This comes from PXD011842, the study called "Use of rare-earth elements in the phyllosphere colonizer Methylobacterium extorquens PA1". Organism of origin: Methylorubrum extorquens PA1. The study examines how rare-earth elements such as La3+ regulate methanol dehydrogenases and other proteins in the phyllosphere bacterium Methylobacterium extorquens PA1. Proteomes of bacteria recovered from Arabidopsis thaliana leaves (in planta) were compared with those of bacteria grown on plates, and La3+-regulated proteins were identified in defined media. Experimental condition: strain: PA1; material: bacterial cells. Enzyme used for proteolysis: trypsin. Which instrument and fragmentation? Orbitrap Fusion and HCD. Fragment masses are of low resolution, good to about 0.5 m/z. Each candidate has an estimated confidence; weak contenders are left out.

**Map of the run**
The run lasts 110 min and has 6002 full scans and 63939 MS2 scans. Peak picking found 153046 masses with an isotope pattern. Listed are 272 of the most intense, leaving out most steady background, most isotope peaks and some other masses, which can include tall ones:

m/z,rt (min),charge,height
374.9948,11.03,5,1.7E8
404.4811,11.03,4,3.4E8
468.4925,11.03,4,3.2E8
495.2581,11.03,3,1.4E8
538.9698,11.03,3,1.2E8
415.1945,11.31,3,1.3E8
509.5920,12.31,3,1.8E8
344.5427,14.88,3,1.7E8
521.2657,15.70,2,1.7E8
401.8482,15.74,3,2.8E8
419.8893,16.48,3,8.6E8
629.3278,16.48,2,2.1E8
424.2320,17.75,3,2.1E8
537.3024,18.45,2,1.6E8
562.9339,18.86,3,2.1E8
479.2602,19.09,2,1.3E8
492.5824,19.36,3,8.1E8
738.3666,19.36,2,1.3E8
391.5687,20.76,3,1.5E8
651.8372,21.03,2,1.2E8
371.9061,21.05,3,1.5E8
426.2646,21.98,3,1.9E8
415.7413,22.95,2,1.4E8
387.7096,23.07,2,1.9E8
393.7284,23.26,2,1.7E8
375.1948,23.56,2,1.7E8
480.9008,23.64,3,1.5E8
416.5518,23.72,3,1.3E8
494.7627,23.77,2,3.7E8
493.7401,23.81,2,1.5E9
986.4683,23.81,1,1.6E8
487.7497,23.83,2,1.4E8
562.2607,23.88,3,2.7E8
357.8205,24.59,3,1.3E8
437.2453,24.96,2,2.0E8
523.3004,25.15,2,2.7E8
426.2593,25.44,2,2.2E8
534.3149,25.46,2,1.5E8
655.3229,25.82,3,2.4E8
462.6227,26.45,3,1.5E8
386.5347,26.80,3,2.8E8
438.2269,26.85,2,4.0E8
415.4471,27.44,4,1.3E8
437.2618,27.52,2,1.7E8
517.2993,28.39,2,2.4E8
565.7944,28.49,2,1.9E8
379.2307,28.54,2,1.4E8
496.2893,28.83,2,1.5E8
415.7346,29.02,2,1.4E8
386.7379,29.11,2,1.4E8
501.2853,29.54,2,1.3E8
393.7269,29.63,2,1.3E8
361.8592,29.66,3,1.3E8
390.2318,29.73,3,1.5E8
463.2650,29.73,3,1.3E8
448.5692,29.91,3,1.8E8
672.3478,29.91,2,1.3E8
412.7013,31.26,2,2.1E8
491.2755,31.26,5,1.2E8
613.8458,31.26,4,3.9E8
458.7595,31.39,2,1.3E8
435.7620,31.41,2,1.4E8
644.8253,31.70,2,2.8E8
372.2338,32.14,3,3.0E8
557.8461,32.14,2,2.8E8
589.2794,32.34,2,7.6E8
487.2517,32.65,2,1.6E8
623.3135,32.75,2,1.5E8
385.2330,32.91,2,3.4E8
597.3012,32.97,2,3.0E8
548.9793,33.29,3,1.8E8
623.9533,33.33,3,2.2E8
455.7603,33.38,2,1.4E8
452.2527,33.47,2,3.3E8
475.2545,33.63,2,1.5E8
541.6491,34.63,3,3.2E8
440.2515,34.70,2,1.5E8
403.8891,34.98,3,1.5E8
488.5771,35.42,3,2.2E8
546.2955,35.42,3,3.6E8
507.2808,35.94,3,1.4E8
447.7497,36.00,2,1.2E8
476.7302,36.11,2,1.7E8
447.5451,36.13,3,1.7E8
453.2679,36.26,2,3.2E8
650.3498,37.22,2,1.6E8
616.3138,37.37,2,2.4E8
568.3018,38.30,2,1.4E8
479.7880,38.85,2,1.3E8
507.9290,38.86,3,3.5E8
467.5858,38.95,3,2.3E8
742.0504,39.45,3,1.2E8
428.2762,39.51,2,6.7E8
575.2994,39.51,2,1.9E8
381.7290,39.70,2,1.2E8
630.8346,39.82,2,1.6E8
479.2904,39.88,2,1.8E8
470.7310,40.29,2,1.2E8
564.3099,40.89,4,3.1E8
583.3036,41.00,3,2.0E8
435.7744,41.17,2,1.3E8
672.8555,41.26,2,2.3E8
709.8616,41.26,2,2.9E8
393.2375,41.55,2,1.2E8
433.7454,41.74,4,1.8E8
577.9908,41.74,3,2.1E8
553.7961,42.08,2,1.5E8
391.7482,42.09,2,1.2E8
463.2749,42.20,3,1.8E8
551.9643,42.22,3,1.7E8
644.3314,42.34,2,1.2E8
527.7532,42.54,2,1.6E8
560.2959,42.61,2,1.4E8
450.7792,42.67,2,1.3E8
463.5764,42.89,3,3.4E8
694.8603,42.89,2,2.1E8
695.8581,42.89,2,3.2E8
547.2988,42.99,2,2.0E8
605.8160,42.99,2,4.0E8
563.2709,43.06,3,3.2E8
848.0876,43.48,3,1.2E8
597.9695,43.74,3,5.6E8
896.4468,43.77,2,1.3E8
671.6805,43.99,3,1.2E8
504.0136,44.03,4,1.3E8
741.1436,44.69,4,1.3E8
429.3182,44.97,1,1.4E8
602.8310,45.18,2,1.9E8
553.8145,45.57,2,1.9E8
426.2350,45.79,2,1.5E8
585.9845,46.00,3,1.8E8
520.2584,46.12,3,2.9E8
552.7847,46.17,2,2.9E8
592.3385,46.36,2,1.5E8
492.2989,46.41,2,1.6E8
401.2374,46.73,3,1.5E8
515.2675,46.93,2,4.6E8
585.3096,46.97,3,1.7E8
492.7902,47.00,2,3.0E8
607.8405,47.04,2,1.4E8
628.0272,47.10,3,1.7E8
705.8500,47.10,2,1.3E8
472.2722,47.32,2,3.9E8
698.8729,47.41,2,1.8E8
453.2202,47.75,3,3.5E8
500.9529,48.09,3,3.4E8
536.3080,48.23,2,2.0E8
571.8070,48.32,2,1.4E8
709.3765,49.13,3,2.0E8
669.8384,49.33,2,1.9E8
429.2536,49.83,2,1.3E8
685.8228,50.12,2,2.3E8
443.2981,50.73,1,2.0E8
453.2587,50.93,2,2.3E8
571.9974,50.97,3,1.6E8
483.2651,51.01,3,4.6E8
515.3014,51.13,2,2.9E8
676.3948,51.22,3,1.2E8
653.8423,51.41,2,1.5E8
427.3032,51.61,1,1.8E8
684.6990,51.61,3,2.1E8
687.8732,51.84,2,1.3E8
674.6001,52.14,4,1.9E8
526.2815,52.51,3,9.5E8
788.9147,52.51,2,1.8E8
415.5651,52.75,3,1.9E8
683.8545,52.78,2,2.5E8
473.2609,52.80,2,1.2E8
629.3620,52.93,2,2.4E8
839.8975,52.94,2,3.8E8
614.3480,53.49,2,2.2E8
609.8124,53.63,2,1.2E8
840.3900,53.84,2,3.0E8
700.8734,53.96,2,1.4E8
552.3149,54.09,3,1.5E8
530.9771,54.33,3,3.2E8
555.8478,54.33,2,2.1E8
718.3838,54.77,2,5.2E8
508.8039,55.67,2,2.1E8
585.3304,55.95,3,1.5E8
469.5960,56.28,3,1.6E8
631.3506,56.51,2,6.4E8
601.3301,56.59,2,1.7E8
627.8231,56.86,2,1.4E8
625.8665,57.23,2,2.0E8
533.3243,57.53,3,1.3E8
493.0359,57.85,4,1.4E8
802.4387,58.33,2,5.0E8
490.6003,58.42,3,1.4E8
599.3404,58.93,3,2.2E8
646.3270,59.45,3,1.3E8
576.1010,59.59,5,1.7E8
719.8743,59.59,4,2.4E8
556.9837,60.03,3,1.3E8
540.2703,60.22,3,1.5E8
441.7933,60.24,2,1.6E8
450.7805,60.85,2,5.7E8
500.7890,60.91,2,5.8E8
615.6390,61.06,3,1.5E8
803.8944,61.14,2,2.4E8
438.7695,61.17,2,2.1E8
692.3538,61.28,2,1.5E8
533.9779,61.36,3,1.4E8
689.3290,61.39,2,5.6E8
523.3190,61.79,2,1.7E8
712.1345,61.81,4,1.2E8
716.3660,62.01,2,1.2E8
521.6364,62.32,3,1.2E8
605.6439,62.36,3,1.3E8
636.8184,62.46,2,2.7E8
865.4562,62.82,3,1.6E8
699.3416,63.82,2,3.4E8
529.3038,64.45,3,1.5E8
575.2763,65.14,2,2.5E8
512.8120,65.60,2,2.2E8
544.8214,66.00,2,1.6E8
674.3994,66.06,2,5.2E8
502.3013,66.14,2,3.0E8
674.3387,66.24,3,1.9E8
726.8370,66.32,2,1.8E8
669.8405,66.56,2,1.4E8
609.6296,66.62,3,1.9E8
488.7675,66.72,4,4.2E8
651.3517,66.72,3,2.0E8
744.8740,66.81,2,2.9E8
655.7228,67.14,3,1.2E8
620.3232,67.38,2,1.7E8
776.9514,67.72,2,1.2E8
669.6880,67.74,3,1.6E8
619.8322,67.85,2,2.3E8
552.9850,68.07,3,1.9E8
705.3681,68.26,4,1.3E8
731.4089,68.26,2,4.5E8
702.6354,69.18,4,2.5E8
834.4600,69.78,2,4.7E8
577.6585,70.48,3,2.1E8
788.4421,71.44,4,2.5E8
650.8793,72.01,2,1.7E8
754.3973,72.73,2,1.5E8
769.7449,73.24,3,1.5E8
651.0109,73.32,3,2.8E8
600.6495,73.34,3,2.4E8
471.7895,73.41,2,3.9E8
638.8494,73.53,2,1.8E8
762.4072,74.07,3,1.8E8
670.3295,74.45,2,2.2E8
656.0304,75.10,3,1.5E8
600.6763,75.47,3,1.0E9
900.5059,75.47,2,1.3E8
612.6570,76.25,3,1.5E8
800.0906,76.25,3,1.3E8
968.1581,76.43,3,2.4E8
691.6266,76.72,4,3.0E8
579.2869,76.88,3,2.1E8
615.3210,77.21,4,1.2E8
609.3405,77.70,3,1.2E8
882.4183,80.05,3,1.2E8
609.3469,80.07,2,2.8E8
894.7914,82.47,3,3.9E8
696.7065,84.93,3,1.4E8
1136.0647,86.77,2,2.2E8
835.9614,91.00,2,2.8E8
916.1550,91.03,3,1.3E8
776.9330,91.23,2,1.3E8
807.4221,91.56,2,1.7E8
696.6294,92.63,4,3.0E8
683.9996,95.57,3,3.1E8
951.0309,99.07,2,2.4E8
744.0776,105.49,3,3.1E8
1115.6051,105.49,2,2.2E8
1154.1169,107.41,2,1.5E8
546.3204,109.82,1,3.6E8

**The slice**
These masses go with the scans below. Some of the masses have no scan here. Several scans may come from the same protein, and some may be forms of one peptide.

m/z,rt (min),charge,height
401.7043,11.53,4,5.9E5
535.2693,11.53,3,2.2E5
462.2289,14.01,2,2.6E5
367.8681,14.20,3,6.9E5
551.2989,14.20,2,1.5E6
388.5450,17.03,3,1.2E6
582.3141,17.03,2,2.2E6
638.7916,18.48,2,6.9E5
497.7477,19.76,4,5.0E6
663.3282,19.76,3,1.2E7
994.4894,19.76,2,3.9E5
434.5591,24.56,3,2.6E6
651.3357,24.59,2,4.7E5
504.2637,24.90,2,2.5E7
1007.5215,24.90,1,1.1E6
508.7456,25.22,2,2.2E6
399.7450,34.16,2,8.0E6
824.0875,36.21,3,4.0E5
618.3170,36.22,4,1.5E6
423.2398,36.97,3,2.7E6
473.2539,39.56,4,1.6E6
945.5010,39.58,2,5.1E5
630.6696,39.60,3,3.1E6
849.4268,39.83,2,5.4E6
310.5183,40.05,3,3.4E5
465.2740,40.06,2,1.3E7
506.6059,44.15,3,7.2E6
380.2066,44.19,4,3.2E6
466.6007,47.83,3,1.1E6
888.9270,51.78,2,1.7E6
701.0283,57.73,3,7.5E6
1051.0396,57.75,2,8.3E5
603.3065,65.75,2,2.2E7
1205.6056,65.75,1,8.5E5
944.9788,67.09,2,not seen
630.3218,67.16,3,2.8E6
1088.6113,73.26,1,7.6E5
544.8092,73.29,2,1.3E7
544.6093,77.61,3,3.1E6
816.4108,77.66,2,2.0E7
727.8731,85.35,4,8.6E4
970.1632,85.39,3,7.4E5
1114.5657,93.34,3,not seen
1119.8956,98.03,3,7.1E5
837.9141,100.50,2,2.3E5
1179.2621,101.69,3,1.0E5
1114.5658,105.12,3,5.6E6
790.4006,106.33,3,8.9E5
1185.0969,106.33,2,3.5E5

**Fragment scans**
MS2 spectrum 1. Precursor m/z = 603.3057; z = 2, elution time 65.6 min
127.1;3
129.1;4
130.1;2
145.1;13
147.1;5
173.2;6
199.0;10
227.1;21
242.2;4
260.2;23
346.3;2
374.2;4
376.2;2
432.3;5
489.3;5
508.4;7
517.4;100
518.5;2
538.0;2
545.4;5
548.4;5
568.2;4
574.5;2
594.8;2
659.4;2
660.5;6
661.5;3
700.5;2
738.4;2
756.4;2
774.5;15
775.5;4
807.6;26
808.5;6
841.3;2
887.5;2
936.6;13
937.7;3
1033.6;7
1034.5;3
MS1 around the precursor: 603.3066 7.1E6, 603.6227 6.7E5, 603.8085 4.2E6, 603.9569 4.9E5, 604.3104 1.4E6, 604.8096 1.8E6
Assigned peaks:
y_1 +K: 147.1
y_2 +I: 260.2
y_4 +GD: 432.3
y_5 +L: 545.4
y_6 +D: 660.5
y_7 +F: 807.6
y_8 +E: 936.6
y_9 +P: 1033.6
y_9++: 517.4
y_10++ +T: 568.2
b_2 +AT: 173.2
b_7: 774.5
y_1-H2O: 129.1
y_9-H2O++: 508.4
b_7-H2O: 756.4
a_2: 145.1
b_7 M+1: 775.5
y_7 M+1: 808.5
y_8 M+1: 937.7
y_9 M+1: 1034.5
Peptide: ATPEFDLGDIK, 99%
Source protein: Ribosome-recycling factor (frr, A9W4H6, Methylorubrum extorquens)

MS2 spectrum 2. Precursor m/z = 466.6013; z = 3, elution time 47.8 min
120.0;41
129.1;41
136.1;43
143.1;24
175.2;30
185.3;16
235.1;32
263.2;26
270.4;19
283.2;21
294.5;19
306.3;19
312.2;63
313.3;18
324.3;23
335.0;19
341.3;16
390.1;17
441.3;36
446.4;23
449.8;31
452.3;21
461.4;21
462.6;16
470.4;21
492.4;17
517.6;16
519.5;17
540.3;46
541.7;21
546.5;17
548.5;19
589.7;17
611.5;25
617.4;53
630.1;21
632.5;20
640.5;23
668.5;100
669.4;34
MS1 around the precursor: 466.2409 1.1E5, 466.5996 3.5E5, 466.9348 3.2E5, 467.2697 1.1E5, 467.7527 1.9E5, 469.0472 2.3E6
Assigned peaks:
y_1 +R: 175.2
y_2 +H: 312.2
y_3 +E: 441.3
y_4 +V: 540.3
y_5 +A: 611.5
y_5++: 306.3
y_6 +G: 668.5
y_6++: 335.0
b_3 +KLV: 341.3
b_4 +E: 470.4
b_5 +F: 617.4
b_3-NH3: 324.3
immonium F: 120.0
y_6 M+1: 669.4
Peptide: KLVEFLGAVEHR, 99%
Source protein: BioF2-like acetyltransferase domain-containing protein (TK0001_4395, A0A2N9AUJ3, Methylorubrum extorquens)

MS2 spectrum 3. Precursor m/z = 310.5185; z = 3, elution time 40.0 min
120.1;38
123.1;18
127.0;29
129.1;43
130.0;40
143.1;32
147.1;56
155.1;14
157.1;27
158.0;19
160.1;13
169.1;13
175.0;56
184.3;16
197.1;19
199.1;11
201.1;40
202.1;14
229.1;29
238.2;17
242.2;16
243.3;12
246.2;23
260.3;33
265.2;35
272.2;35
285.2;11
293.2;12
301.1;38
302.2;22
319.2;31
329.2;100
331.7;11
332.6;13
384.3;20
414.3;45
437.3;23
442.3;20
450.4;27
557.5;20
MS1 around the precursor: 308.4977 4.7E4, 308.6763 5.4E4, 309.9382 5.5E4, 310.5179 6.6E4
Assigned peaks:
y_1 +K: 147.1
y_2 +L: 260.3
b_2 +RD: 272.2
b_3 +G: 329.2
b_4 +L: 442.3
a_1 or y_1-H2O: 129.1
y_5++ or a_3: 301.1
Peptide: RDGLDILK, 99%
Source protein: Ribosome-recycling factor (frr, A9W4H6, Methylorubrum extorquens)

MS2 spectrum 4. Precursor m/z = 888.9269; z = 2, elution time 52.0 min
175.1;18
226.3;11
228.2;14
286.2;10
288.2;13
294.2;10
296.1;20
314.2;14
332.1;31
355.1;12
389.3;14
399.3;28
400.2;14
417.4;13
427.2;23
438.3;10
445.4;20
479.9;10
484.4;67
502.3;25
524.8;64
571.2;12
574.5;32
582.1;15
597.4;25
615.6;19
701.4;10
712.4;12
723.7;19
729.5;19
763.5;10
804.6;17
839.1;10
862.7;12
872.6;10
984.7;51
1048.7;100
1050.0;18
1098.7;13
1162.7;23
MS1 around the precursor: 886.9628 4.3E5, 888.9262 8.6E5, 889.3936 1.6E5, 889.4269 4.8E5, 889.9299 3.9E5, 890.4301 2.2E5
Assigned peaks:
y_1 +R: 175.1
y_2 +I: 288.2
y_3 +T: 389.3
y_5 +GQ: 574.5
y_7 +TE: 804.6
y_9 +PM(+15.99): 1048.7
y_9++: 524.8
y_10 +N: 1162.7
y_10++: 582.1
y_13++ +LGL: 723.7
b_3 +ESD: 332.1
b_4 +L: 445.4
b_5 +G: 502.3
b_6 +L: 615.6
b_7 +N: 729.5
b_3-H2O: 314.2
b_4-H2O: 427.2
b_5-H2O: 484.4
b_6-H2O: 597.4
b_7-NH3: 712.4
a_4: 417.4
a_7: 701.4
Peptide: ESDLGLNPM(+15.99)TEGQTIR, 99%
Source protein: Ribosome-recycling factor (frr, A9W4H6, Methylorubrum extorquens)

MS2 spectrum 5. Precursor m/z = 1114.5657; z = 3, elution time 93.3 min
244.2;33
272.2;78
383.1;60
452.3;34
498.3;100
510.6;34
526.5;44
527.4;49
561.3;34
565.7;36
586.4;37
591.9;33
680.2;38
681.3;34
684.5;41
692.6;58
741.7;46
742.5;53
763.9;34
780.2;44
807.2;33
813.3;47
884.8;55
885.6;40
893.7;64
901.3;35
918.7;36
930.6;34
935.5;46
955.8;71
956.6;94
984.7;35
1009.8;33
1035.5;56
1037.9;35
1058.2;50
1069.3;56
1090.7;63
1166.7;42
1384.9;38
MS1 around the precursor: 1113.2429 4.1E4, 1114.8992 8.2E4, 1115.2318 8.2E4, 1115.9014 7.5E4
Assigned peaks:
y_2 +PR: 272.2
y_4 +PE: 498.3
y_6 +SV: 684.5
y_9 +ATV: 955.8
y_13: 1384.9
y_14++ +P: 741.7
y_15++ +M: 807.2
b_5-H2O: 452.3
Peptide: ATPSLLDPIQVEAYGSSMPMAQVATVSVPEPR, 90%
Source protein: Ribosome-recycling factor (frr, A9W4H6, Methylorubrum extorquens)

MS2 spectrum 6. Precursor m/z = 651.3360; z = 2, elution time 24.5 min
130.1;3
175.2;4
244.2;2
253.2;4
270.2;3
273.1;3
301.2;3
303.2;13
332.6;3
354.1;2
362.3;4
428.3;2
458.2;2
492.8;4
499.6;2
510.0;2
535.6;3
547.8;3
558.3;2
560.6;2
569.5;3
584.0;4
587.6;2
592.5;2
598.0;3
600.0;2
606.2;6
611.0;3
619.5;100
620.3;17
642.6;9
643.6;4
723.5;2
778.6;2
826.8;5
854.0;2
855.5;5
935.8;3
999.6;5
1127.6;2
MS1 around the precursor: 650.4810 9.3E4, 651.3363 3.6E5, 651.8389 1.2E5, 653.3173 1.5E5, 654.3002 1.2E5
Assigned peaks:
y_1 +R: 175.2
y_2 +Q: 303.2
b_2 +LR: 270.2
b_8: 999.6
b_9 +Q: 1127.6
b_2-NH3: 253.2
precursor-H2O++: 642.6
Peptide: LRIPEM(+15.99)NEQR, 90%
Source protein: Ribosome-recycling factor (frr, A9W4H6, Methylorubrum extorquens)

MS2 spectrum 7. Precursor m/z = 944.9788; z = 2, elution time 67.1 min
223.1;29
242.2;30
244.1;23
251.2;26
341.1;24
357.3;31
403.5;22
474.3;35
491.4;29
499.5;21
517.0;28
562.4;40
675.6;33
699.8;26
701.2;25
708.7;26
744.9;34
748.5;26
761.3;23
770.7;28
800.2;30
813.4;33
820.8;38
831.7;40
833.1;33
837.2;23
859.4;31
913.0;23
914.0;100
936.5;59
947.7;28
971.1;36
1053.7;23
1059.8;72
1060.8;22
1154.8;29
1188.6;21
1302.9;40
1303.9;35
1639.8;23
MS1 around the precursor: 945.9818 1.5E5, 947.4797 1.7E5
Assigned peaks:
y_4: 491.4
y_5 +A: 562.4
y_6 +L: 675.6
y_8 +GV: 831.7
y_10 +ID: 1059.8
y_11 +E: 1188.6
y_12 +N: 1302.9
y_13++ +I: 708.7
y_16++ +DDA: 859.4
b_4: 403.5
b_5 +A: 474.3
b_7 +IN: 701.2
y_13-H2O++: 699.8
b_8-NH3: 813.4
precursor-H2O++: 936.5
y_10 M+1: 1060.8
y_12 M+1: 1303.9
Peptide: ATDDAINEIDGVLASKEK, 99%
Source protein: Ribosome-recycling factor (frr, A9W4H6, Methylorubrum extorquens)

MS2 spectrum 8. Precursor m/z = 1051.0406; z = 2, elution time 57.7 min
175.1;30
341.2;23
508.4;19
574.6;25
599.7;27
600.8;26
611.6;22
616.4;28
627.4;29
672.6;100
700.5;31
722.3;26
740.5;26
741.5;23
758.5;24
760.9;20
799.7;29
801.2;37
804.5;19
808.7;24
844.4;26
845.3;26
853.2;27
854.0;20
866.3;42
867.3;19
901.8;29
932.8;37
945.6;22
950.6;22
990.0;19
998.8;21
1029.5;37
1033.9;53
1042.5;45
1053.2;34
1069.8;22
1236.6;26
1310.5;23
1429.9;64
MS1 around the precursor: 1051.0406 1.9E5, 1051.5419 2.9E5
Against scan 4, this peptide measures about 324.23 Da heavier. Recurring here: scan 4's y_1, y_5 and y_7.
Assigned peaks:
y_1 +R: 175.1
y_5: 574.6
y_7 +TE: 804.5
y_13: 1429.9
b_3 +AIR: 341.2
b_6 +ESD: 672.6
b_10: 1069.8
precursor-H2O++: 1042.5
Peptide: AIRESDLGLNPMTEGQTIR, 90%
Source protein: Ribosome-recycling factor (frr, A9W4H6, Methylorubrum extorquens)

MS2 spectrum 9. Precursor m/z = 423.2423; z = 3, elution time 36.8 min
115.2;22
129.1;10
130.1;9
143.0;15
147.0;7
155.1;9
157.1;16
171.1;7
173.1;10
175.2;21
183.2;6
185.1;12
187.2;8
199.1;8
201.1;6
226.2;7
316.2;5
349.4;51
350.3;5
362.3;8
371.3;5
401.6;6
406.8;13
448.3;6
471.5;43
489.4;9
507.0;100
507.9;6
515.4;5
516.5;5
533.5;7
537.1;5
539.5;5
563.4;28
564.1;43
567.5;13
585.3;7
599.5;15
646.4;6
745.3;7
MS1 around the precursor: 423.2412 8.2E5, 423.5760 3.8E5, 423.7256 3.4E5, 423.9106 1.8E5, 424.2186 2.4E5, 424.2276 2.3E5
Assigned peaks:
y_1 +R: 175.2
y_6++: 349.4
y_7++ +D: 406.8
y_8++ +E: 471.5
y_9++ +A: 507.0
y_10++ +L: 563.4
b_2 +AA: 143.0
y_1-H2O: 157.1
y_5-NH3: 567.5
b_8-H2O++: 362.3
a_2: 115.2
Peptide: AALAEDLGRPVR, 99%
Source protein: BioF2-like acetyltransferase domain-containing protein (TK0001_4395, A0A2N9AUJ3, Methylorubrum extorquens)

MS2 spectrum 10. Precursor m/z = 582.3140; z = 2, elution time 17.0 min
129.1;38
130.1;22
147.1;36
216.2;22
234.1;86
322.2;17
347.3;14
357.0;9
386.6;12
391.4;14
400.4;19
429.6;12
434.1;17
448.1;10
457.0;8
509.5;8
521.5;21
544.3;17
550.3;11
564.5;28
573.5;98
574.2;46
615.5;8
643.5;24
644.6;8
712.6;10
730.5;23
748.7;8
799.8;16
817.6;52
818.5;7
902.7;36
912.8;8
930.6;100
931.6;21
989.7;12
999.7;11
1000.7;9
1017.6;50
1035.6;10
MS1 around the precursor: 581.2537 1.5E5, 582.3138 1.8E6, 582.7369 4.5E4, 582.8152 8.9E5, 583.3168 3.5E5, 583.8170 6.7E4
Assigned peaks:
y_1 +K: 147.1
y_2 +S: 234.1
y_3 +L: 347.3
y_5 +SS: 521.5
y_8 +GAV: 748.7
b_5: 544.3
b_6 +V: 643.5
b_7 +S: 730.5
b_8 +S: 817.6
b_9 +L: 930.6
b_10 +S: 1017.6
b_10++: 509.5
y_2-H2O: 216.2
b_7-H2O: 712.6
b_10-H2O: 999.7
a_1: 129.1
a_6: 615.5
y_10-H2O or a_10: 989.7
precursor-H2O++: 573.5
b_6 M+1: 644.6
b_8 M+1: 818.5
b_9 M+1: 931.6
Peptide: RMQGAVSSLSK, 99%
Source protein: Ribosome-recycling factor (frr, A9W4H6, Methylorubrum extorquens)

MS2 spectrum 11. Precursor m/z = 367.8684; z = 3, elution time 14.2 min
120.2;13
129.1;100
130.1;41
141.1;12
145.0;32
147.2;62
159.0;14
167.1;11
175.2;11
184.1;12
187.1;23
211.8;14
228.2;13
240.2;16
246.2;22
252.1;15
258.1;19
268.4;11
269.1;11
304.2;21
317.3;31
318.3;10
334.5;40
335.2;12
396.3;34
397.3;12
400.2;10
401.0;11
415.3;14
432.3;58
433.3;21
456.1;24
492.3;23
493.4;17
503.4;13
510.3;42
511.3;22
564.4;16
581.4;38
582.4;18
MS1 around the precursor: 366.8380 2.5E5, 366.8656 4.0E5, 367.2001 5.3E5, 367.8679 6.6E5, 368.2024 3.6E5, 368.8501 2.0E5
Assigned peaks:
y_1 +K: 147.2
y_2 +V: 246.2
y_3 +A: 317.3
y_4 +D: 432.3
y_5 +A: 503.4
b_2 +EG: 187.1
y_1-H2O: 129.1
y_2-H2O: 228.2
b_4-H2O: 396.3
b_5-H2O: 510.3
a_3: 258.1
y_4 M+1: 433.3
Peptide: EGVKNAADAVK, 99%
Source protein: CsbD family protein (BK022_12065, A0A1S1P5K7, Methylorubrum extorquens)

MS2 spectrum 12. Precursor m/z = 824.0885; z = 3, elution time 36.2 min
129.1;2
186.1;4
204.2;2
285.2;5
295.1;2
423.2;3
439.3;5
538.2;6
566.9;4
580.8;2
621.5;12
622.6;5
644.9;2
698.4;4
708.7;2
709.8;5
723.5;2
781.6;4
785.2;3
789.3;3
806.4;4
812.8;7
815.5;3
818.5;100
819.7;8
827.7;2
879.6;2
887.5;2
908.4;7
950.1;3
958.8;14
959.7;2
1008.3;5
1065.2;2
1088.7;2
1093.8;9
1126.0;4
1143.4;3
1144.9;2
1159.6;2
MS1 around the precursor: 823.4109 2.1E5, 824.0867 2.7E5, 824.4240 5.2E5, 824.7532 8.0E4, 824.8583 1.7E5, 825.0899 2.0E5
Assigned peaks:
y_2 +GK: 204.2
y_10: 1088.7
y_11 +A: 1159.6
y_16++: 879.6
y_18++ +TG: 958.8
y_19++ +V: 1008.3
y_20++ +N: 1065.2
y_21++ +G: 1093.8
y_22++ +V: 1143.4
b_3 +QGV: 285.2
y_1-H2O: 129.1
b_5-NH3: 439.3
b_6-NH3: 538.2
Peptide: QGVGNVTGNDKLQAEGKAQELEGK, 99%
Source protein: CsbD family protein (BK022_12065, A0A1S1P5K7, Methylorubrum extorquens)

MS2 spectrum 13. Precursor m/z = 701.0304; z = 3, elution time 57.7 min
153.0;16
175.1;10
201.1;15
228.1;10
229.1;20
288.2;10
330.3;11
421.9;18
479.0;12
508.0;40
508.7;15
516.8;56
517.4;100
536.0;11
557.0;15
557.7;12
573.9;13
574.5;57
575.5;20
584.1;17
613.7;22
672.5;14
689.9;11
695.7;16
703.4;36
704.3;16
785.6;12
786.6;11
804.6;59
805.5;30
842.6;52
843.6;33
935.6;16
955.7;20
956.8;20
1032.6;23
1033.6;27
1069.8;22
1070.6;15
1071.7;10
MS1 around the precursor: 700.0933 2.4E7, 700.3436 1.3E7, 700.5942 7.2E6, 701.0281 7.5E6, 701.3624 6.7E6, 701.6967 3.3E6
Same neutral mass as scan 8, at another charge and at about the same time. Recurring here: scan 8's b_6, b_10, y_1, y_5 and y_7.
Assigned peaks:
y_1 +R: 175.1
y_2 +I: 288.2
y_4 +QT: 517.4
y_5 +G: 574.5
y_6 +E: 703.4
y_7 +T: 804.6
y_8 +M: 935.6
y_9 +P: 1032.6
y_9++: 516.8
y_10++ +N: 573.9
b_6: 672.5
b_7 +L: 785.6
b_8 +G: 842.6
b_8++: 421.9
b_9 +L: 955.7
b_10 +N: 1069.8
b_11++ +P: 584.1
y_9-H2O++: 508.0
y_5 M+1: 575.5
y_6 M+1: 704.3
y_7 M+1: 805.5
b_8 M+1: 843.6
b_10 M+1: 1070.6
Peptide: AIRESDLGLNPMTEGQTIR, 99%
Source protein: Ribosome-recycling factor (frr, A9W4H6, Methylorubrum extorquens)

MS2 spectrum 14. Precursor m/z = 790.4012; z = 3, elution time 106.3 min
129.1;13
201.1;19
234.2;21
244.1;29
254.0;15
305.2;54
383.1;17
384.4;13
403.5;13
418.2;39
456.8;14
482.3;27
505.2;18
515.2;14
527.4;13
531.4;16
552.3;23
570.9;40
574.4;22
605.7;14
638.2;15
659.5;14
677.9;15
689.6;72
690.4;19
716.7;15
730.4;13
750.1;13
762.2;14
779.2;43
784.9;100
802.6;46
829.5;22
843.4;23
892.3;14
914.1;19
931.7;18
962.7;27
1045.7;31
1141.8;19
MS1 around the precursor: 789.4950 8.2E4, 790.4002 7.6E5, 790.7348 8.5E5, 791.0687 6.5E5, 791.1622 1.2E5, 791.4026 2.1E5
Assigned peaks:
y_2 +SK: 234.2
y_3 +A: 305.2
y_4 +L: 418.2
y_6 +GV: 574.4
y_7 +D: 689.6
y_8 +I: 802.6
y_9 +E: 931.7
y_10 +N: 1045.7
y_14++: 730.4
b_3 +(-17.03)-QAA: 254.0
b_4 +E: 383.1
b_5 +V: 482.3
b_11++: 570.9
y_1-H2O: 129.1
y_7 M+1: 690.4
Peptide: (-17.03)-QAAEVQKATDDAINEIDGVLASK, 99%
Source protein: Ribosome-recycling factor (frr, A9W4H6, Methylorubrum extorquens)

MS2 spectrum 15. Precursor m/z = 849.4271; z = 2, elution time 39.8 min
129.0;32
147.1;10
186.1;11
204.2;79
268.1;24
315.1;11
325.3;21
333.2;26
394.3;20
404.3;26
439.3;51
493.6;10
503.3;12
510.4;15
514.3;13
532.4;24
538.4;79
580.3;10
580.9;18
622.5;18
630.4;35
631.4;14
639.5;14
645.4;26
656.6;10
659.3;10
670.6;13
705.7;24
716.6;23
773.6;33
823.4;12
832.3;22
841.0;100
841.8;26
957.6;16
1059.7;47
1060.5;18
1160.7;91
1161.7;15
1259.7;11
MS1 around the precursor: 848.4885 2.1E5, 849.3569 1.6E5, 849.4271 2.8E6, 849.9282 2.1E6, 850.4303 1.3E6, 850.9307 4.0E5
Assigned peaks:
y_1 +K: 147.1
y_2 +G: 204.2
y_3 +E: 333.2
y_4 +A: 404.3
y_5 +Q: 532.4
y_6 +L: 645.4
y_7 +K: 773.6
y_10 +GND: 1059.7
y_11 +T: 1160.7
y_11++: 580.9
y_12 +V: 1259.7
y_12++: 630.4
b_3 +(-17.03)-QGV: 268.1
b_4 +G: 325.3
b_5 +N: 439.3
b_6 +V: 538.4
b_7 +T: 639.5
y_1-H2O: 129.0
y_5-H2O: 514.3
b_7-NH3: 622.5
a_6: 510.4
y_11 M+1: 1161.7
Peptide: (-17.03)-QGVGNVTGNDKLQAEGK, 99%
Source protein: CsbD family protein (BK022_12065, A0A1S1P5K7, Methylorubrum extorquens)

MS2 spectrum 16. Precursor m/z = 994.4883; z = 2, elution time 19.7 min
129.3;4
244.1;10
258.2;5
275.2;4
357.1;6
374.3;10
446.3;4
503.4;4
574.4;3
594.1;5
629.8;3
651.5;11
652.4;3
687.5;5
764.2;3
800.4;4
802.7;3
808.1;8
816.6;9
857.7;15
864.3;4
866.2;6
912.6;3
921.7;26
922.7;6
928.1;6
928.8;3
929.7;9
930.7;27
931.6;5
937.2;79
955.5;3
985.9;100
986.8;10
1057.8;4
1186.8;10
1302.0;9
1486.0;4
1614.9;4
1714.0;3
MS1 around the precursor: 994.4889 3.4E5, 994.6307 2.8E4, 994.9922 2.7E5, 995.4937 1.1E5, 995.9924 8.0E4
Assigned peaks:
y_2 +QK: 275.2
y_3 +V: 374.3
y_4 +E: 503.4
y_5 +A: 574.4
y_8 +RQA: 929.7
y_9 +K: 1057.8
y_10 +E: 1186.8
y_10++: 594.1
y_11 +D: 1302.0
y_11++: 651.5
y_14++ +SQD: 816.6
y_17++ +GAI: 937.2
b_3 +DGA: 244.1
b_7: 687.5
b_14: 1486.0
b_16 +EV: 1714.0
b_16++: 857.7
b_17++ +Q: 921.7
y_1-H2O: 129.3
y_2-NH3: 258.2
y_8-NH3: 912.6
y_13-H2O++: 764.2
y_15-H2O++: 864.3
y_17-H2O++: 928.1
precursor-H2O++: 985.9
Peptide: DGAISQDDEKRQAAEVQK, 99%
Source protein: Ribosome-recycling factor (frr, A9W4H6, Methylorubrum extorquens)

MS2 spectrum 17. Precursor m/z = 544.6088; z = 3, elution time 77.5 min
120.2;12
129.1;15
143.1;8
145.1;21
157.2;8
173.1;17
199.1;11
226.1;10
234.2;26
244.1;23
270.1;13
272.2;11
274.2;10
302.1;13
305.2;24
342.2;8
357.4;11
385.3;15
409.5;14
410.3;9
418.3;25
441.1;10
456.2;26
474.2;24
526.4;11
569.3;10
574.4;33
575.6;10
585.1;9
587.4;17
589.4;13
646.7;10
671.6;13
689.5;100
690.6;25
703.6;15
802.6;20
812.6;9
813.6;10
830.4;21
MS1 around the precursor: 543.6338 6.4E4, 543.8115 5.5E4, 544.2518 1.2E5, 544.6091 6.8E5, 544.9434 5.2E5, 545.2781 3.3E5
Compared with scan 7, this peptide measures about 257.14 Da lighter. The peaks in common include scan 7's b_5. Moved by the same mass: that scan's y_4 to 234.2 (y_2 here), y_5 to 305.2 (y_3 here), y_6 to 418.3 (y_4 here), y_8 to 574.4 (y_6 here), y_10 to 802.6 (y_8 here).
Assigned peaks:
y_2 +SK: 234.2
y_3 +A: 305.2
y_4 +L: 418.3
y_6 +GV: 574.4
y_7 +D: 689.5
y_8 +I: 802.6
b_5: 474.2
b_6 +I: 587.4
b_8 +NE: 830.4
y_1-H2O: 129.1
b_3-H2O: 270.1
b_5-H2O: 456.2
b_6-H2O: 569.3
a_2: 145.1
y_6 M+1: 575.6
y_7 M+1: 690.6
Peptide: ATDDAINEIDGVLASK, 99%
Source protein: Ribosome-recycling factor (frr, A9W4H6, Methylorubrum extorquens)

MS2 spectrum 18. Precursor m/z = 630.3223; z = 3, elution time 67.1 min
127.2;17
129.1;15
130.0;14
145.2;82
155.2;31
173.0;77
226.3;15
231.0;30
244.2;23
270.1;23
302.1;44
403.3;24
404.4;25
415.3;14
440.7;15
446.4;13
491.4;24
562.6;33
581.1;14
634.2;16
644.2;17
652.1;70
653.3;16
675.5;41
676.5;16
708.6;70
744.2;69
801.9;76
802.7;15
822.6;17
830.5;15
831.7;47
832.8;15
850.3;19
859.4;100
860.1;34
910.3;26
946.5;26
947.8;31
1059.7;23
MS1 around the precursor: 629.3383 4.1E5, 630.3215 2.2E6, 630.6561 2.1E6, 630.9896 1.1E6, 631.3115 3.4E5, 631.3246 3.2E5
The same neutral mass as scan 7, in a different charge state and at about the same time. Recurring here: that scan's b_4, y_4, y_5, y_6, y_8, y_10, y_13++ and y_16++.
Assigned peaks:
y_3 +KEK: 404.4
y_4 +S: 491.4
y_5 +A: 562.6
y_6 +L: 675.5
y_8 +GV: 831.7
y_9 +D: 946.5
y_10 +I: 1059.7
y_12++ +NE: 652.1
y_13++ +I: 708.6
y_14++ +A: 744.2
y_15++ +D: 801.9
y_16++ +D: 859.4
b_4: 403.3
b_8: 830.5
y_1-H2O: 129.1
y_16-H2O++: 850.3
b_2-H2O: 155.2
a_2: 145.2
y_6 M+1: 676.5
y_8 M+1: 832.8
Peptide: ATDDAINEIDGVLASKEK, 99%
Source protein: Ribosome-recycling factor (frr, A9W4H6, Methylorubrum extorquens)

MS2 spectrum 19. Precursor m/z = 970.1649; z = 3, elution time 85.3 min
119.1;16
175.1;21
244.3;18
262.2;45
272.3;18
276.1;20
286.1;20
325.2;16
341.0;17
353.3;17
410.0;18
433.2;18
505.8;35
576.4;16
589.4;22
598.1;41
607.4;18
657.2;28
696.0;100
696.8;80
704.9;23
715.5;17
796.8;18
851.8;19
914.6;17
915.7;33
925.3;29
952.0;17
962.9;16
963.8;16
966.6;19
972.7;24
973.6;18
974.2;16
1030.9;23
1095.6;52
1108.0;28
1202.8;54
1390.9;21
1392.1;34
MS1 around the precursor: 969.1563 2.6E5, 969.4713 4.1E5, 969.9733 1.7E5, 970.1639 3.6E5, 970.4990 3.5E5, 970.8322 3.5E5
Assigned peaks:
y_1 +R: 175.1
y_7: 715.5
y_10++ +ASH: 505.8
y_11 +P: 1108.0
y_12++ +S: 598.1
y_14 +PV: 1390.9
y_14++: 696.0
y_19++: 974.2
y_20++ +L: 1030.9
b_5: 607.4
y_18-H2O++: 915.7
b_5-H2O: 589.4
y_2-H2O or b_2-H2O: 244.3
y_2 or b_2: 262.2
Peptide: TC(+57.02)DETIELVEQTVPVSPASHGLVLASR, 90%
Source protein: BioF2-like acetyltransferase domain-containing protein (TK0001_4395, A0A2N9AUJ3, Methylorubrum extorquens)

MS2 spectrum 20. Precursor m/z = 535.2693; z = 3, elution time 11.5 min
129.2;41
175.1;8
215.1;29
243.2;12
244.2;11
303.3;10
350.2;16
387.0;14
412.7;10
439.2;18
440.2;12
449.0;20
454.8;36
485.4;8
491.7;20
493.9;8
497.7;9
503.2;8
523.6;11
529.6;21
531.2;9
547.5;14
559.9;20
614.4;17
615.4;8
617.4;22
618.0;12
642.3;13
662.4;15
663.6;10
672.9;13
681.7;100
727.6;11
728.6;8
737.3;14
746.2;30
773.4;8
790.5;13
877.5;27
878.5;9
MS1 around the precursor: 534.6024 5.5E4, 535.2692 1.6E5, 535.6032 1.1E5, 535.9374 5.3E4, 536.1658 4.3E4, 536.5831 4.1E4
Assigned peaks:
y_1 +R: 175.1
y_2 +K: 303.3
y_4 +DE: 547.5
y_5 +D: 662.4
y_6 +Q: 790.5
y_7 +S: 877.5
y_7++: 439.2
y_9++ +AI: 531.2
y_10++ +G: 559.9
y_11++ +D: 617.4
y_12++ +K: 681.7
y_12+++: 454.8
y_13++ +E: 746.2
y_13+++: 497.7
b_2 +LE: 243.2
b_6: 614.4
b_7 +I: 727.6
y_6-NH3: 773.4
b_6 M+1: 615.4
y_7 M+1: 878.5
Peptide: LEKDGAISQDDEKR, 99%
Source protein: Ribosome-recycling factor (frr, A9W4H6, Methylorubrum extorquens)

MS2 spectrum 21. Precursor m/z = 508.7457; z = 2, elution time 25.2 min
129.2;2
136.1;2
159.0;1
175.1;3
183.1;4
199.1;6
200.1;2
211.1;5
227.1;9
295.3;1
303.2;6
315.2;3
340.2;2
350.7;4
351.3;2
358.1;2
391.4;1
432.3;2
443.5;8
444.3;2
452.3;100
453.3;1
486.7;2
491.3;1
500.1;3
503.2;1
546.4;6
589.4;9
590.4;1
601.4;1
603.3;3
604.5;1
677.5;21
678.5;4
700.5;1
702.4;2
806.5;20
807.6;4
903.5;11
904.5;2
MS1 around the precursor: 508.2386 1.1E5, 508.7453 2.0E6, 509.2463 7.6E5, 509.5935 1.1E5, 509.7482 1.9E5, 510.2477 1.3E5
Assigned peaks:
y_1 +R: 175.1
y_2 +Q: 303.2
y_3 +E: 432.3
y_4 +N: 546.4
y_5 +M: 677.5
y_6 +E: 806.5
y_7 +P: 903.5
y_7++: 452.3
b_2 +IP: 211.1
a_2: 183.1
y_5 M+1: 678.5
y_6 M+1: 807.6
y_7 M+1: 904.5
Peptide: IPEMNEQR, 99%
Source protein: Ribosome-recycling factor (frr, A9W4H6, Methylorubrum extorquens)

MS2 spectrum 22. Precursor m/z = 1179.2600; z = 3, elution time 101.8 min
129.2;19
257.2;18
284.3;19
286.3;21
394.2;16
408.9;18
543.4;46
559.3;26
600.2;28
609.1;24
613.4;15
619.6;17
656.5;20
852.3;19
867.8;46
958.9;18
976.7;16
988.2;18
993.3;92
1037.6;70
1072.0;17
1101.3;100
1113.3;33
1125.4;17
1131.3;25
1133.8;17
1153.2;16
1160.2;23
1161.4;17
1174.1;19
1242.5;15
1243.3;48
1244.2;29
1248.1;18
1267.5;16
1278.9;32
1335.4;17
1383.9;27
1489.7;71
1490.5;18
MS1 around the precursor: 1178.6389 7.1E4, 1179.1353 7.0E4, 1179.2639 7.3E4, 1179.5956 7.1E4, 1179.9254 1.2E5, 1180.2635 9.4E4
Assigned peaks:
y_7++: 408.9
y_10++ +GPD: 543.4
y_11++ +L: 600.2
y_21++: 1101.3
y_25++: 1243.3
y_26++ +A: 1278.9
y_27++ +L: 1335.4
y_28++ +P: 1383.9
y_30++ +PN: 1489.7
y_30+++: 993.3
b_2 +VW: 286.3
b_5 +DGT: 559.3
b_6 +P: 656.5
b_23++: 1113.3
y_16++ or b_8: 867.8
Peptide: VWDGTPNPLAGGGLPAPSDAYGMLLGPDAEATLRR, 90%
Source protein: BioF2-like acetyltransferase domain-containing protein (TK0001_4395, A0A2N9AUJ3, Methylorubrum extorquens)

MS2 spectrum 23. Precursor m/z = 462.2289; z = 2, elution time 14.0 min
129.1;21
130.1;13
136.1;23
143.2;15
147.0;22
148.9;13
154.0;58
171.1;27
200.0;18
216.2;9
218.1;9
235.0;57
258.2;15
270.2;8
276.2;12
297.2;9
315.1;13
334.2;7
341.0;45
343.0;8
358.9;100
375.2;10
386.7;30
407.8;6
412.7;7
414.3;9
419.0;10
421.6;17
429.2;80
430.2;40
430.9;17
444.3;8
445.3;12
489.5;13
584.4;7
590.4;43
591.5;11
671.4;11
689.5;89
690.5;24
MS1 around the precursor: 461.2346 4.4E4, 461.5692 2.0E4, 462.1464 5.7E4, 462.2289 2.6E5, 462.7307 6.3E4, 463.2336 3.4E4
Assigned peaks:
y_1 +K: 147.0
y_2 +E: 276.2
y_3 +V: 375.2
y_4 +N: 489.5
y_5 +T: 590.4
y_6 +V: 689.5
y_7++ +M(+15.99): 419.0
b_2 +SM(+15.99): 235.0
b_3 +V: 334.2
y_1-H2O: 129.1
y_2-H2O: 258.2
y_6-H2O: 671.4
y_5 M+1: 591.5
y_6 M+1: 690.5
Peptide: SM(+15.99)VTNVEK, 99%
Source protein: Ribosome-recycling factor (frr, A9W4H6, Methylorubrum extorquens)

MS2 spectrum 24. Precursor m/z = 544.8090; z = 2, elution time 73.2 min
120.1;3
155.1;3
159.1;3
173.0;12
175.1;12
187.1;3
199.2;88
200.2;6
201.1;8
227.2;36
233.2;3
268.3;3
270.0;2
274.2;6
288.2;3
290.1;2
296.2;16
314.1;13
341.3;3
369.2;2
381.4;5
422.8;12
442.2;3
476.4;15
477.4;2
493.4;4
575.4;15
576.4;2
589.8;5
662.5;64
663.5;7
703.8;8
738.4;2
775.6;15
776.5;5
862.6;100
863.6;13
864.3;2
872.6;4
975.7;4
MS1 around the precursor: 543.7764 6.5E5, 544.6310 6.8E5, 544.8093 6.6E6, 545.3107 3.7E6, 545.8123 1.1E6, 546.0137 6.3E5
Assigned peaks:
y_1 +R: 175.1
y_2 +D: 290.1
y_3 +W: 476.4
y_4 +V: 575.4
y_4++: 288.2
y_5 +S: 662.5
y_6 +I: 775.6
y_7 +S: 862.6
y_8 +L: 975.7
b_2 +LL: 227.2
b_3 +S: 314.1
y_7-H2O++: 422.8
b_3-H2O: 296.2
a_2: 199.2
immonium W: 159.1
y_3 M+1: 477.4
y_4 M+1: 576.4
y_5 M+1: 663.5
y_6 M+1: 776.5
y_7 M+1: 863.6
Peptide: LLSISVWDR, 99%
Source protein: Ribosome-recycling factor (frr, A9W4H6, Methylorubrum extorquens)

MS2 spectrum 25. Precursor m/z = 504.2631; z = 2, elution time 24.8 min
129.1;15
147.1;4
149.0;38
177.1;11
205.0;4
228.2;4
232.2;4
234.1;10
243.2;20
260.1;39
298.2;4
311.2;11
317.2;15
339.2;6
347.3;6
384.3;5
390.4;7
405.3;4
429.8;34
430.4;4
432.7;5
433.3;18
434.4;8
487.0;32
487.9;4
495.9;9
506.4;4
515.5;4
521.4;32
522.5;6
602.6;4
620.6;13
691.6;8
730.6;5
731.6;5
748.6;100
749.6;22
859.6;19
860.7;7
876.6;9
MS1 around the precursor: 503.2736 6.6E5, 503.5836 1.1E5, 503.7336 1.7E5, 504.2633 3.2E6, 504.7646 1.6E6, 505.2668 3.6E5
Compared with scan 10, the neutral mass is about 156.10 Da lighter. Shared peaks include that scan's y_1, y_2, y_3, y_5 and y_8.
Assigned peaks:
y_1 +K: 147.1
y_2 +S: 234.1
y_3 +L: 347.3
y_5 +SS: 521.4
y_6 +V: 620.6
y_7 +A: 691.6
y_8 +G: 748.6
y_9 +Q: 876.6
b_2 +MQ: 260.1
b_3 +G: 317.2
y_1-H2O: 129.1
y_6-H2O: 602.6
y_8-H2O: 730.6
y_9-NH3: 859.6
b_2-NH3: 243.2
a_2: 232.2
y_5 M+1: 522.5
y_8 M+1: 749.6
y_9-NH3 M+1: 860.7
Peptide: MQGAVSSLSK, 99%
Source protein: Ribosome-recycling factor (frr, A9W4H6, Methylorubrum extorquens)

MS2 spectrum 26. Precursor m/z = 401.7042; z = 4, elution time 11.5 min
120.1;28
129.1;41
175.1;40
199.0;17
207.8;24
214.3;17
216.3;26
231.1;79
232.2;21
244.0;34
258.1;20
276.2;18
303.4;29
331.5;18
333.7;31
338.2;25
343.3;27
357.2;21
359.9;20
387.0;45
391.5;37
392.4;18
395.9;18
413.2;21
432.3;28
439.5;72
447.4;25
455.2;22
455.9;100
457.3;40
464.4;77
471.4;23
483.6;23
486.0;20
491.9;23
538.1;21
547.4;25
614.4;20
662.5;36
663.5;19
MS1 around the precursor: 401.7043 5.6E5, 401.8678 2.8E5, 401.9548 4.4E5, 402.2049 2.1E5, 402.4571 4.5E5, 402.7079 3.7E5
Same neutral mass as scan 20, in a different charge state and at about the same time. Shared peaks include that scan's b_6, y_1, y_2, y_4, y_5 and y_7++.
Assigned peaks:
y_1 +R: 175.1
y_2 +K: 303.4
y_3 +E: 432.3
y_4 +D: 547.4
y_5 +D: 662.5
y_6++ +Q: 395.9
y_7++ +S: 439.5
b_4++: 244.0
b_6 +GA: 614.4
a_3: 343.3
y_5 M+1: 663.5
Peptide: LEKDGAISQDDEKR, 99%
Source protein: Ribosome-recycling factor (frr, A9W4H6, Methylorubrum extorquens)

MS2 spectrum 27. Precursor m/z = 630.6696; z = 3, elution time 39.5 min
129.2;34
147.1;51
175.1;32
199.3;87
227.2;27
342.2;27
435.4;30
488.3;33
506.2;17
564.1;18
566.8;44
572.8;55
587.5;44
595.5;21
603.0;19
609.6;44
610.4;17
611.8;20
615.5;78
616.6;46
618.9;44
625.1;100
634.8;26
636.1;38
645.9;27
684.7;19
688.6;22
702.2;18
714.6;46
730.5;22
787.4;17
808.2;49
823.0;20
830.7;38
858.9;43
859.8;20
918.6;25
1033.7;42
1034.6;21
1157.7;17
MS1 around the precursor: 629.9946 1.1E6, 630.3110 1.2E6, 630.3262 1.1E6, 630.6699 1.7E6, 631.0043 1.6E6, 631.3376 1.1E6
Assigned peaks:
y_5: 488.3
y_6 +V: 587.5
y_8 +NE: 830.7
y_12: 1157.7
y_13++ +I: 636.1
y_16++ +TDK: 808.2
y_17++ +T: 858.9
y_17+++: 572.8
b_2 +SS: 175.1
b_9: 918.6
b_13+++: 435.4
b_14++ +V: 702.2
b_17++ +AGN: 823.0
y_1-H2O: 129.2
y_3-H2O: 342.2
y_1 or a_2: 147.1
precursor-H2O+++: 625.1
Peptide: SSTTDKIKGAANEVAGNVK, 99%
Source protein: CsbD family protein (BK022_12065, A0A1S1P5K7, Methylorubrum extorquens)

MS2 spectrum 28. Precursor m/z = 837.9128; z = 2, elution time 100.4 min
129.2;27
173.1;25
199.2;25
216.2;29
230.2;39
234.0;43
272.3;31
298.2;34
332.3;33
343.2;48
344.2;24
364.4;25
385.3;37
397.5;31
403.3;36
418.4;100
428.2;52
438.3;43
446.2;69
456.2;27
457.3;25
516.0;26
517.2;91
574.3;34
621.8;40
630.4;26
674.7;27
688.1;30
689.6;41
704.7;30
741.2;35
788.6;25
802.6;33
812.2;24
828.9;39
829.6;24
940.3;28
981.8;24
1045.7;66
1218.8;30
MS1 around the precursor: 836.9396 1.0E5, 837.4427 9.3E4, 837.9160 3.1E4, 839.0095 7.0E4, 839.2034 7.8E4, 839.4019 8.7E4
Assigned peaks: -
Peptide: not identified

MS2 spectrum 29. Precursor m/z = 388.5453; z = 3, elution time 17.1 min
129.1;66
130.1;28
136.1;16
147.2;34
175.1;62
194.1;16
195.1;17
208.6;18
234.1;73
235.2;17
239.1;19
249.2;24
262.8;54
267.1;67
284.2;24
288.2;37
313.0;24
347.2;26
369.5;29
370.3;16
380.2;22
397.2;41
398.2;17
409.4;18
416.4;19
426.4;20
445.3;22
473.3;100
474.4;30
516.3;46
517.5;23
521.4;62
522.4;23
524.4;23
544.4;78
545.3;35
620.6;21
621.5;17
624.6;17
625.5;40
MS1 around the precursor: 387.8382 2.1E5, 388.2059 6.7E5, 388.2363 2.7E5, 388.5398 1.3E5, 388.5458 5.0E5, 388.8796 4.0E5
The same neutral mass as scan 10, at another charge and at about the same time. The peaks in common include scan 10's b_5, y_1, y_2, y_3 and y_5.
Assigned peaks:
y_1 +K: 147.2
y_2 +S: 234.1
y_3 +L: 347.2
y_5 +SS: 521.4
y_6 +V: 620.6
b_2 +RM: 288.2
b_4 +QG: 473.3
b_5 +A: 544.4
b_8++ +VSS: 409.4
a_1 or y_1-H2O: 129.1
b_3 or y_4-H2O: 416.4
b_4 M+1: 474.4
y_5 M+1: 522.4
b_5 M+1: 545.3
Peptide: RMQGAVSSLSK, 99%
Source protein: Ribosome-recycling factor (frr, A9W4H6, Methylorubrum extorquens)

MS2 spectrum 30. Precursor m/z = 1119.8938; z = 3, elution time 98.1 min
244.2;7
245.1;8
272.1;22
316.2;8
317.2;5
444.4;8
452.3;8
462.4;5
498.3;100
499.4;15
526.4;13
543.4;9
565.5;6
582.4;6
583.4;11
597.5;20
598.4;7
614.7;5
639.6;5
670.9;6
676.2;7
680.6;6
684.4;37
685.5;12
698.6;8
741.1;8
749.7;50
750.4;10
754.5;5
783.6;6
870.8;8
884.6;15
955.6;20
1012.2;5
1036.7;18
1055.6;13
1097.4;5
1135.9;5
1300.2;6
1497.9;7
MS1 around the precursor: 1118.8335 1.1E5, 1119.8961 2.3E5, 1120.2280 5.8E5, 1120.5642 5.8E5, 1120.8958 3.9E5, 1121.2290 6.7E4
Against scan 5, this peptide measures about 15.98 Da heavier. Recurring here: scan 5's y_2, y_4, y_6 and y_9. Shifted by that mass, divided by the ion's charge: that scan's y_14++ to 749.7.
Assigned peaks:
y_2 +PR: 272.1
y_4 +PE: 498.3
y_5 +V: 597.5
y_6 +S: 684.4
y_7 +V: 783.6
y_8 +T: 884.6
y_9 +A: 955.6
y_14: 1497.9
y_14++: 749.7
y_19++: 1012.2
b_6: 583.4
b_7 +D: 698.6
b_10 +PIQ: 1036.7
b_5-H2O: 452.3
b_6-H2O: 565.5
y_4 M+1: 499.4
y_5 M+1: 598.4
y_6 M+1: 685.5
Peptide: ATPSLLDPIQVEAYGSSMPM(+15.99)AQVATVSVPEPR, 85%
Source protein: Ribosome-recycling factor (frr, A9W4H6, Methylorubrum extorquens)

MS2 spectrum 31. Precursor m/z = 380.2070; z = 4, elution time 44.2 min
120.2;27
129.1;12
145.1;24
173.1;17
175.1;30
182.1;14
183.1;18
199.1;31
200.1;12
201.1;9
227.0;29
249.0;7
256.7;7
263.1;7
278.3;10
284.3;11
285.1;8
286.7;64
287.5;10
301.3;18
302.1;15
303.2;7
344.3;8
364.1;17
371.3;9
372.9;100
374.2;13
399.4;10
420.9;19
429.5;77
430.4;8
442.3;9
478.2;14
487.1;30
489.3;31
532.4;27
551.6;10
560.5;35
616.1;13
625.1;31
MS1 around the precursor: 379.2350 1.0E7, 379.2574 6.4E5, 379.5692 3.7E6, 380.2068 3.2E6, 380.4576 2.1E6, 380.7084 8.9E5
Assigned peaks:
y_1 +R: 175.1
y_5++: 344.3
y_6++ +G: 372.9
y_6+++: 249.0
y_7++ +L: 429.5
y_8++ +D: 487.1
y_9++ +F: 560.5
y_10++ +E: 625.1
b_2 +AT: 173.1
y_3-NH3: 442.3
a_2: 145.1
y_7+++ or y_4++: 286.7
immonium F: 120.2
Peptide: ATPEFDLGDIKRR, 98%
Source protein: Ribosome-recycling factor (frr, A9W4H6, Methylorubrum extorquens)

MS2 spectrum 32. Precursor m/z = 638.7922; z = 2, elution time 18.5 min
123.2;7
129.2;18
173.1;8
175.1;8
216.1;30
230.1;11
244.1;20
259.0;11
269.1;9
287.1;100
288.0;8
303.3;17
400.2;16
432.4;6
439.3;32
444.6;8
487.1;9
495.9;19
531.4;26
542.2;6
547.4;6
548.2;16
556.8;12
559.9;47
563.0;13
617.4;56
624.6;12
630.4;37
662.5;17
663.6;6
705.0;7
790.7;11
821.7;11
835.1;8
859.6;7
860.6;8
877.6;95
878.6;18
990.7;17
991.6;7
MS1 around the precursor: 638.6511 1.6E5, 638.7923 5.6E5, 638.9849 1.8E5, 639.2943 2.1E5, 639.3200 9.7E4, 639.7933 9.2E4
Against scan 20, this peptide measures about 327.22 Da lighter. Recurring here: scan 20's y_2, y_4, y_5, y_6, y_7, y_7++, y_9++ and y_10++. Shifted by that mass: scan 20's b_6 to 287.1 (b_3 here), b_7 to 400.2 (b_4 here).
Assigned peaks:
y_1 +R: 175.1
y_2 +K: 303.3
y_3 +E: 432.4
y_4 +D: 547.4
y_5 +D: 662.5
y_6 +Q: 790.7
y_7 +S: 877.6
y_7++: 439.3
y_8 +I: 990.7
y_8++: 495.9
y_9++ +A: 531.4
y_10++ +G: 559.9
b_2 +(+43.01)-DG: 216.1
b_3 +A: 287.1
b_4 +I: 400.2
y_7-H2O: 859.6
b_3-H2O: 269.1
a_3: 259.0
b_5 or y_8-H2O++: 487.1
y_5 M+1: 663.6
y_7 M+1: 878.6
y_8 M+1: 991.6
Peptide: (+43.01)-DGAISQDDEKR, 85%
Source protein: Ribosome-recycling factor (frr, A9W4H6, Methylorubrum extorquens)

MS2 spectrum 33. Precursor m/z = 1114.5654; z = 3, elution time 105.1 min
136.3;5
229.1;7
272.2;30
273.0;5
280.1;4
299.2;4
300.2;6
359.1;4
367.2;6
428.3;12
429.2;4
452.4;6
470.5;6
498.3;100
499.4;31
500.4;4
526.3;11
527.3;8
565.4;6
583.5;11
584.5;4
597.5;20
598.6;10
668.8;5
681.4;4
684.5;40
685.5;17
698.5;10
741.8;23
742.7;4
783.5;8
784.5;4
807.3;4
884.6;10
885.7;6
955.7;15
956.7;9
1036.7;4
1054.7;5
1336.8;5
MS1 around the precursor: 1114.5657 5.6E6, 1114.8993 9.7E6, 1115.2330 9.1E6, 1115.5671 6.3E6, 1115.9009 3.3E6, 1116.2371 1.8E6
Same precursor as scan 5, but 12 min later. Shared peaks include that scan's y_2, y_4, y_6, y_9, y_14++ and y_15++.
Assigned peaks:
y_2 +PR: 272.2
y_4 +PE: 498.3
y_5 +V: 597.5
y_5++: 299.2
y_6 +S: 684.5
y_7 +V: 783.5
y_8 +T: 884.6
y_9 +A: 955.7
y_10 +V: 1054.7
y_14++: 741.8
y_15++ +M: 807.3
b_5: 470.5
b_6 +L: 583.5
b_7 +D: 698.5
b_5-H2O: 452.4
b_6-H2O: 565.4
immonium Y: 136.3
y_4 M+1: 499.4
b_6 M+1: 584.5
y_5 M+1: 598.6
y_6 M+1: 685.5
y_7 M+1: 784.5
y_8 M+1: 885.7
y_9 M+1: 956.7
Peptide: ATPSLLDPIQVEAYGSSMPMAQVATVSVPEPR, 90%
Source protein: Ribosome-recycling factor (frr, A9W4H6, Methylorubrum extorquens)

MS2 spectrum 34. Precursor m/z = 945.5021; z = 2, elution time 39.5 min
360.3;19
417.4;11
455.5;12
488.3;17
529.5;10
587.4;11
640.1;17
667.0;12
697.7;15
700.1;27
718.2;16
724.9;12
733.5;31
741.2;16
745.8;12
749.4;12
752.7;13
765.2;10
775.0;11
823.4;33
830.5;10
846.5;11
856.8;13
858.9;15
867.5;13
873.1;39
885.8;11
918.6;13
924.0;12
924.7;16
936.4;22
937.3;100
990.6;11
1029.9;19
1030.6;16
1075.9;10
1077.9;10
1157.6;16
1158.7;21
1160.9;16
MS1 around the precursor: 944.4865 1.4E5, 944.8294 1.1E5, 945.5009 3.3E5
The same neutral mass as scan 27, in a different charge state and at about the same time. The peaks in common include scan 27's b_9, b_17++, y_5, y_6 and y_8.
Assigned peaks:
y_3 +NVK: 360.3
y_4 +G: 417.4
y_5 +A: 488.3
y_6 +V: 587.4
y_8 +NE: 830.5
y_14++: 700.1
b_7: 733.5
b_9 +KG: 918.6
b_17++: 823.4
y_12 or b_12-NH3: 1157.6
Peptide: SSTTDKIKGAANEVAGNVK, 99%
Source protein: CsbD family protein (BK022_12065, A0A1S1P5K7, Methylorubrum extorquens)

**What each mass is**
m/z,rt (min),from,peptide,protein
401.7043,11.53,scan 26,LEKDGAISQDDEKR,frr
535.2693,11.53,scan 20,LEKDGAISQDDEKR,frr
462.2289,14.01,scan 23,SM(+15.99)VTNVEK,frr
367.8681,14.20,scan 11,EGVKNAADAVK,CsbD family protein (A0A1S1P5K7)
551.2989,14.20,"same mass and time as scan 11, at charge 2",EGVKNAADAVK,CsbD family protein (A0A1S1P5K7)
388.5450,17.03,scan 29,RMQGAVSSLSK,frr
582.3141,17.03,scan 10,RMQGAVSSLSK,frr
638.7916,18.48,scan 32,(+43.01)-DGAISQDDEKR,frr
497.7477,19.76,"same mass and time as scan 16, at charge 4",DGAISQDDEKRQAAEVQK,frr
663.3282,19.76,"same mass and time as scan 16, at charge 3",DGAISQDDEKRQAAEVQK,frr
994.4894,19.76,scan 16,DGAISQDDEKRQAAEVQK,frr
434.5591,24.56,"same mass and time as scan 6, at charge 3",LRIPEM(+15.99)NEQR,frr
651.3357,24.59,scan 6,LRIPEM(+15.99)NEQR,frr
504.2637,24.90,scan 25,MQGAVSSLSK,frr
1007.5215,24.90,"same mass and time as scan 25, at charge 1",MQGAVSSLSK,frr
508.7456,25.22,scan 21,IPEMNEQR,frr
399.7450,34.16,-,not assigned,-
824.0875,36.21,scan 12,QGVGNVTGNDKLQAEGKAQELEGK,CsbD family protein (A0A1S1P5K7)
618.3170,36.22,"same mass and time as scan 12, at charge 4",QGVGNVTGNDKLQAEGKAQELEGK,CsbD family protein (A0A1S1P5K7)
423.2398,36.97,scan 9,AALAEDLGRPVR,BioF2-like acetyltransferase domain-containing protein (A0A2N9AUJ3)
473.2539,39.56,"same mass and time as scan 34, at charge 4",SSTTDKIKGAANEVAGNVK,CsbD family protein (A0A1S1P5K7)
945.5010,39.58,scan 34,SSTTDKIKGAANEVAGNVK,CsbD family protein (A0A1S1P5K7)
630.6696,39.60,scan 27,SSTTDKIKGAANEVAGNVK,CsbD family protein (A0A1S1P5K7)
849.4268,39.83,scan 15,(-17.03)-QGVGNVTGNDKLQAEGK,CsbD family protein (A0A1S1P5K7)
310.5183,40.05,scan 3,RDGLDILK,frr
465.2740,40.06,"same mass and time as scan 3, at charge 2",RDGLDILK,frr
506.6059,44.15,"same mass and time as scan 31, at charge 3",ATPEFDLGDIKRR,frr
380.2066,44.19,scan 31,ATPEFDLGDIKRR,frr
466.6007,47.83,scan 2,KLVEFLGAVEHR,BioF2-like acetyltransferase domain-containing protein (A0A2N9AUJ3)
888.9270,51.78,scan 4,ESDLGLNPM(+15.99)TEGQTIR,frr
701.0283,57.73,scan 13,AIRESDLGLNPMTEGQTIR,frr
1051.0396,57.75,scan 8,AIRESDLGLNPMTEGQTIR,frr
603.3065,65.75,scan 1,ATPEFDLGDIK,frr
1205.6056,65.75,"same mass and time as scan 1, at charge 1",ATPEFDLGDIK,frr
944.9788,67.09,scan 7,ATDDAINEIDGVLASKEK,frr
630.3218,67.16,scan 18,ATDDAINEIDGVLASKEK,frr
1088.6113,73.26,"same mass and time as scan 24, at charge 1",LLSISVWDR,frr
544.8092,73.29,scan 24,LLSISVWDR,frr
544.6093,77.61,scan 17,ATDDAINEIDGVLASK,frr
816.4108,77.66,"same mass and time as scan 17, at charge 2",ATDDAINEIDGVLASK,frr
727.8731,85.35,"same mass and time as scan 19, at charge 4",TC(+57.02)DETIELVEQTVPVSPASHGLVLASR,BioF2-like acetyltransferase domain-containing protein (A0A2N9AUJ3)
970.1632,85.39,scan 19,TC(+57.02)DETIELVEQTVPVSPASHGLVLASR,BioF2-like acetyltransferase domain-containing protein (A0A2N9AUJ3)
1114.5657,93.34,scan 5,ATPSLLDPIQVEAYGSSMPMAQVATVSVPEPR,frr
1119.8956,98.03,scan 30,ATPSLLDPIQVEAYGSSMPM(+15.99)AQVATVSVPEPR,frr
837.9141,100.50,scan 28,not assigned,-
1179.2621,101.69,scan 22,VWDGTPNPLAGGGLPAPSDAYGMLLGPDAEATLRR,BioF2-like acetyltransferase domain-containing protein (A0A2N9AUJ3)
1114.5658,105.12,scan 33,ATPSLLDPIQVEAYGSSMPMAQVATVSVPEPR,frr
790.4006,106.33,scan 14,(-17.03)-QAAEVQKATDDAINEIDGVLASK,frr
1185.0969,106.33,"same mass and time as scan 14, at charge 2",(-17.03)-QAAEVQKATDDAINEIDGVLASK,frr

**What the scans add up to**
- Scans 1, 3, 4, 5, 6, 7, 8, 10, 13, 14, 16, 17, 18, 20, 21, 23, 24, 25, 26, 29, 30, 31, 32 and 33: 18 peptides of Ribosome-recycling factor (frr, A9W4H6, Methylorubrum extorquens). These scans cover residues 2-24, 34-111, 135-142 and 144-182 of its 187 residues.
- Scans 2, 9, 19 and 22: 4 peptides of BioF2-like acetyltransferase domain-containing protein (TK0001_4395, A0A2N9AUJ3, Methylorubrum extorquens). These scans cover residues 2-13, 152-186, 202-213 and 346-372 of its 400 residues.
- Scans 11, 12, 15, 27 and 34: 4 peptides of CsbD family protein (BK022_12065, A0A1S1P5K7, Methylorubrum extorquens). These scans cover residues 2-44 and 54-64 of its 67 residues.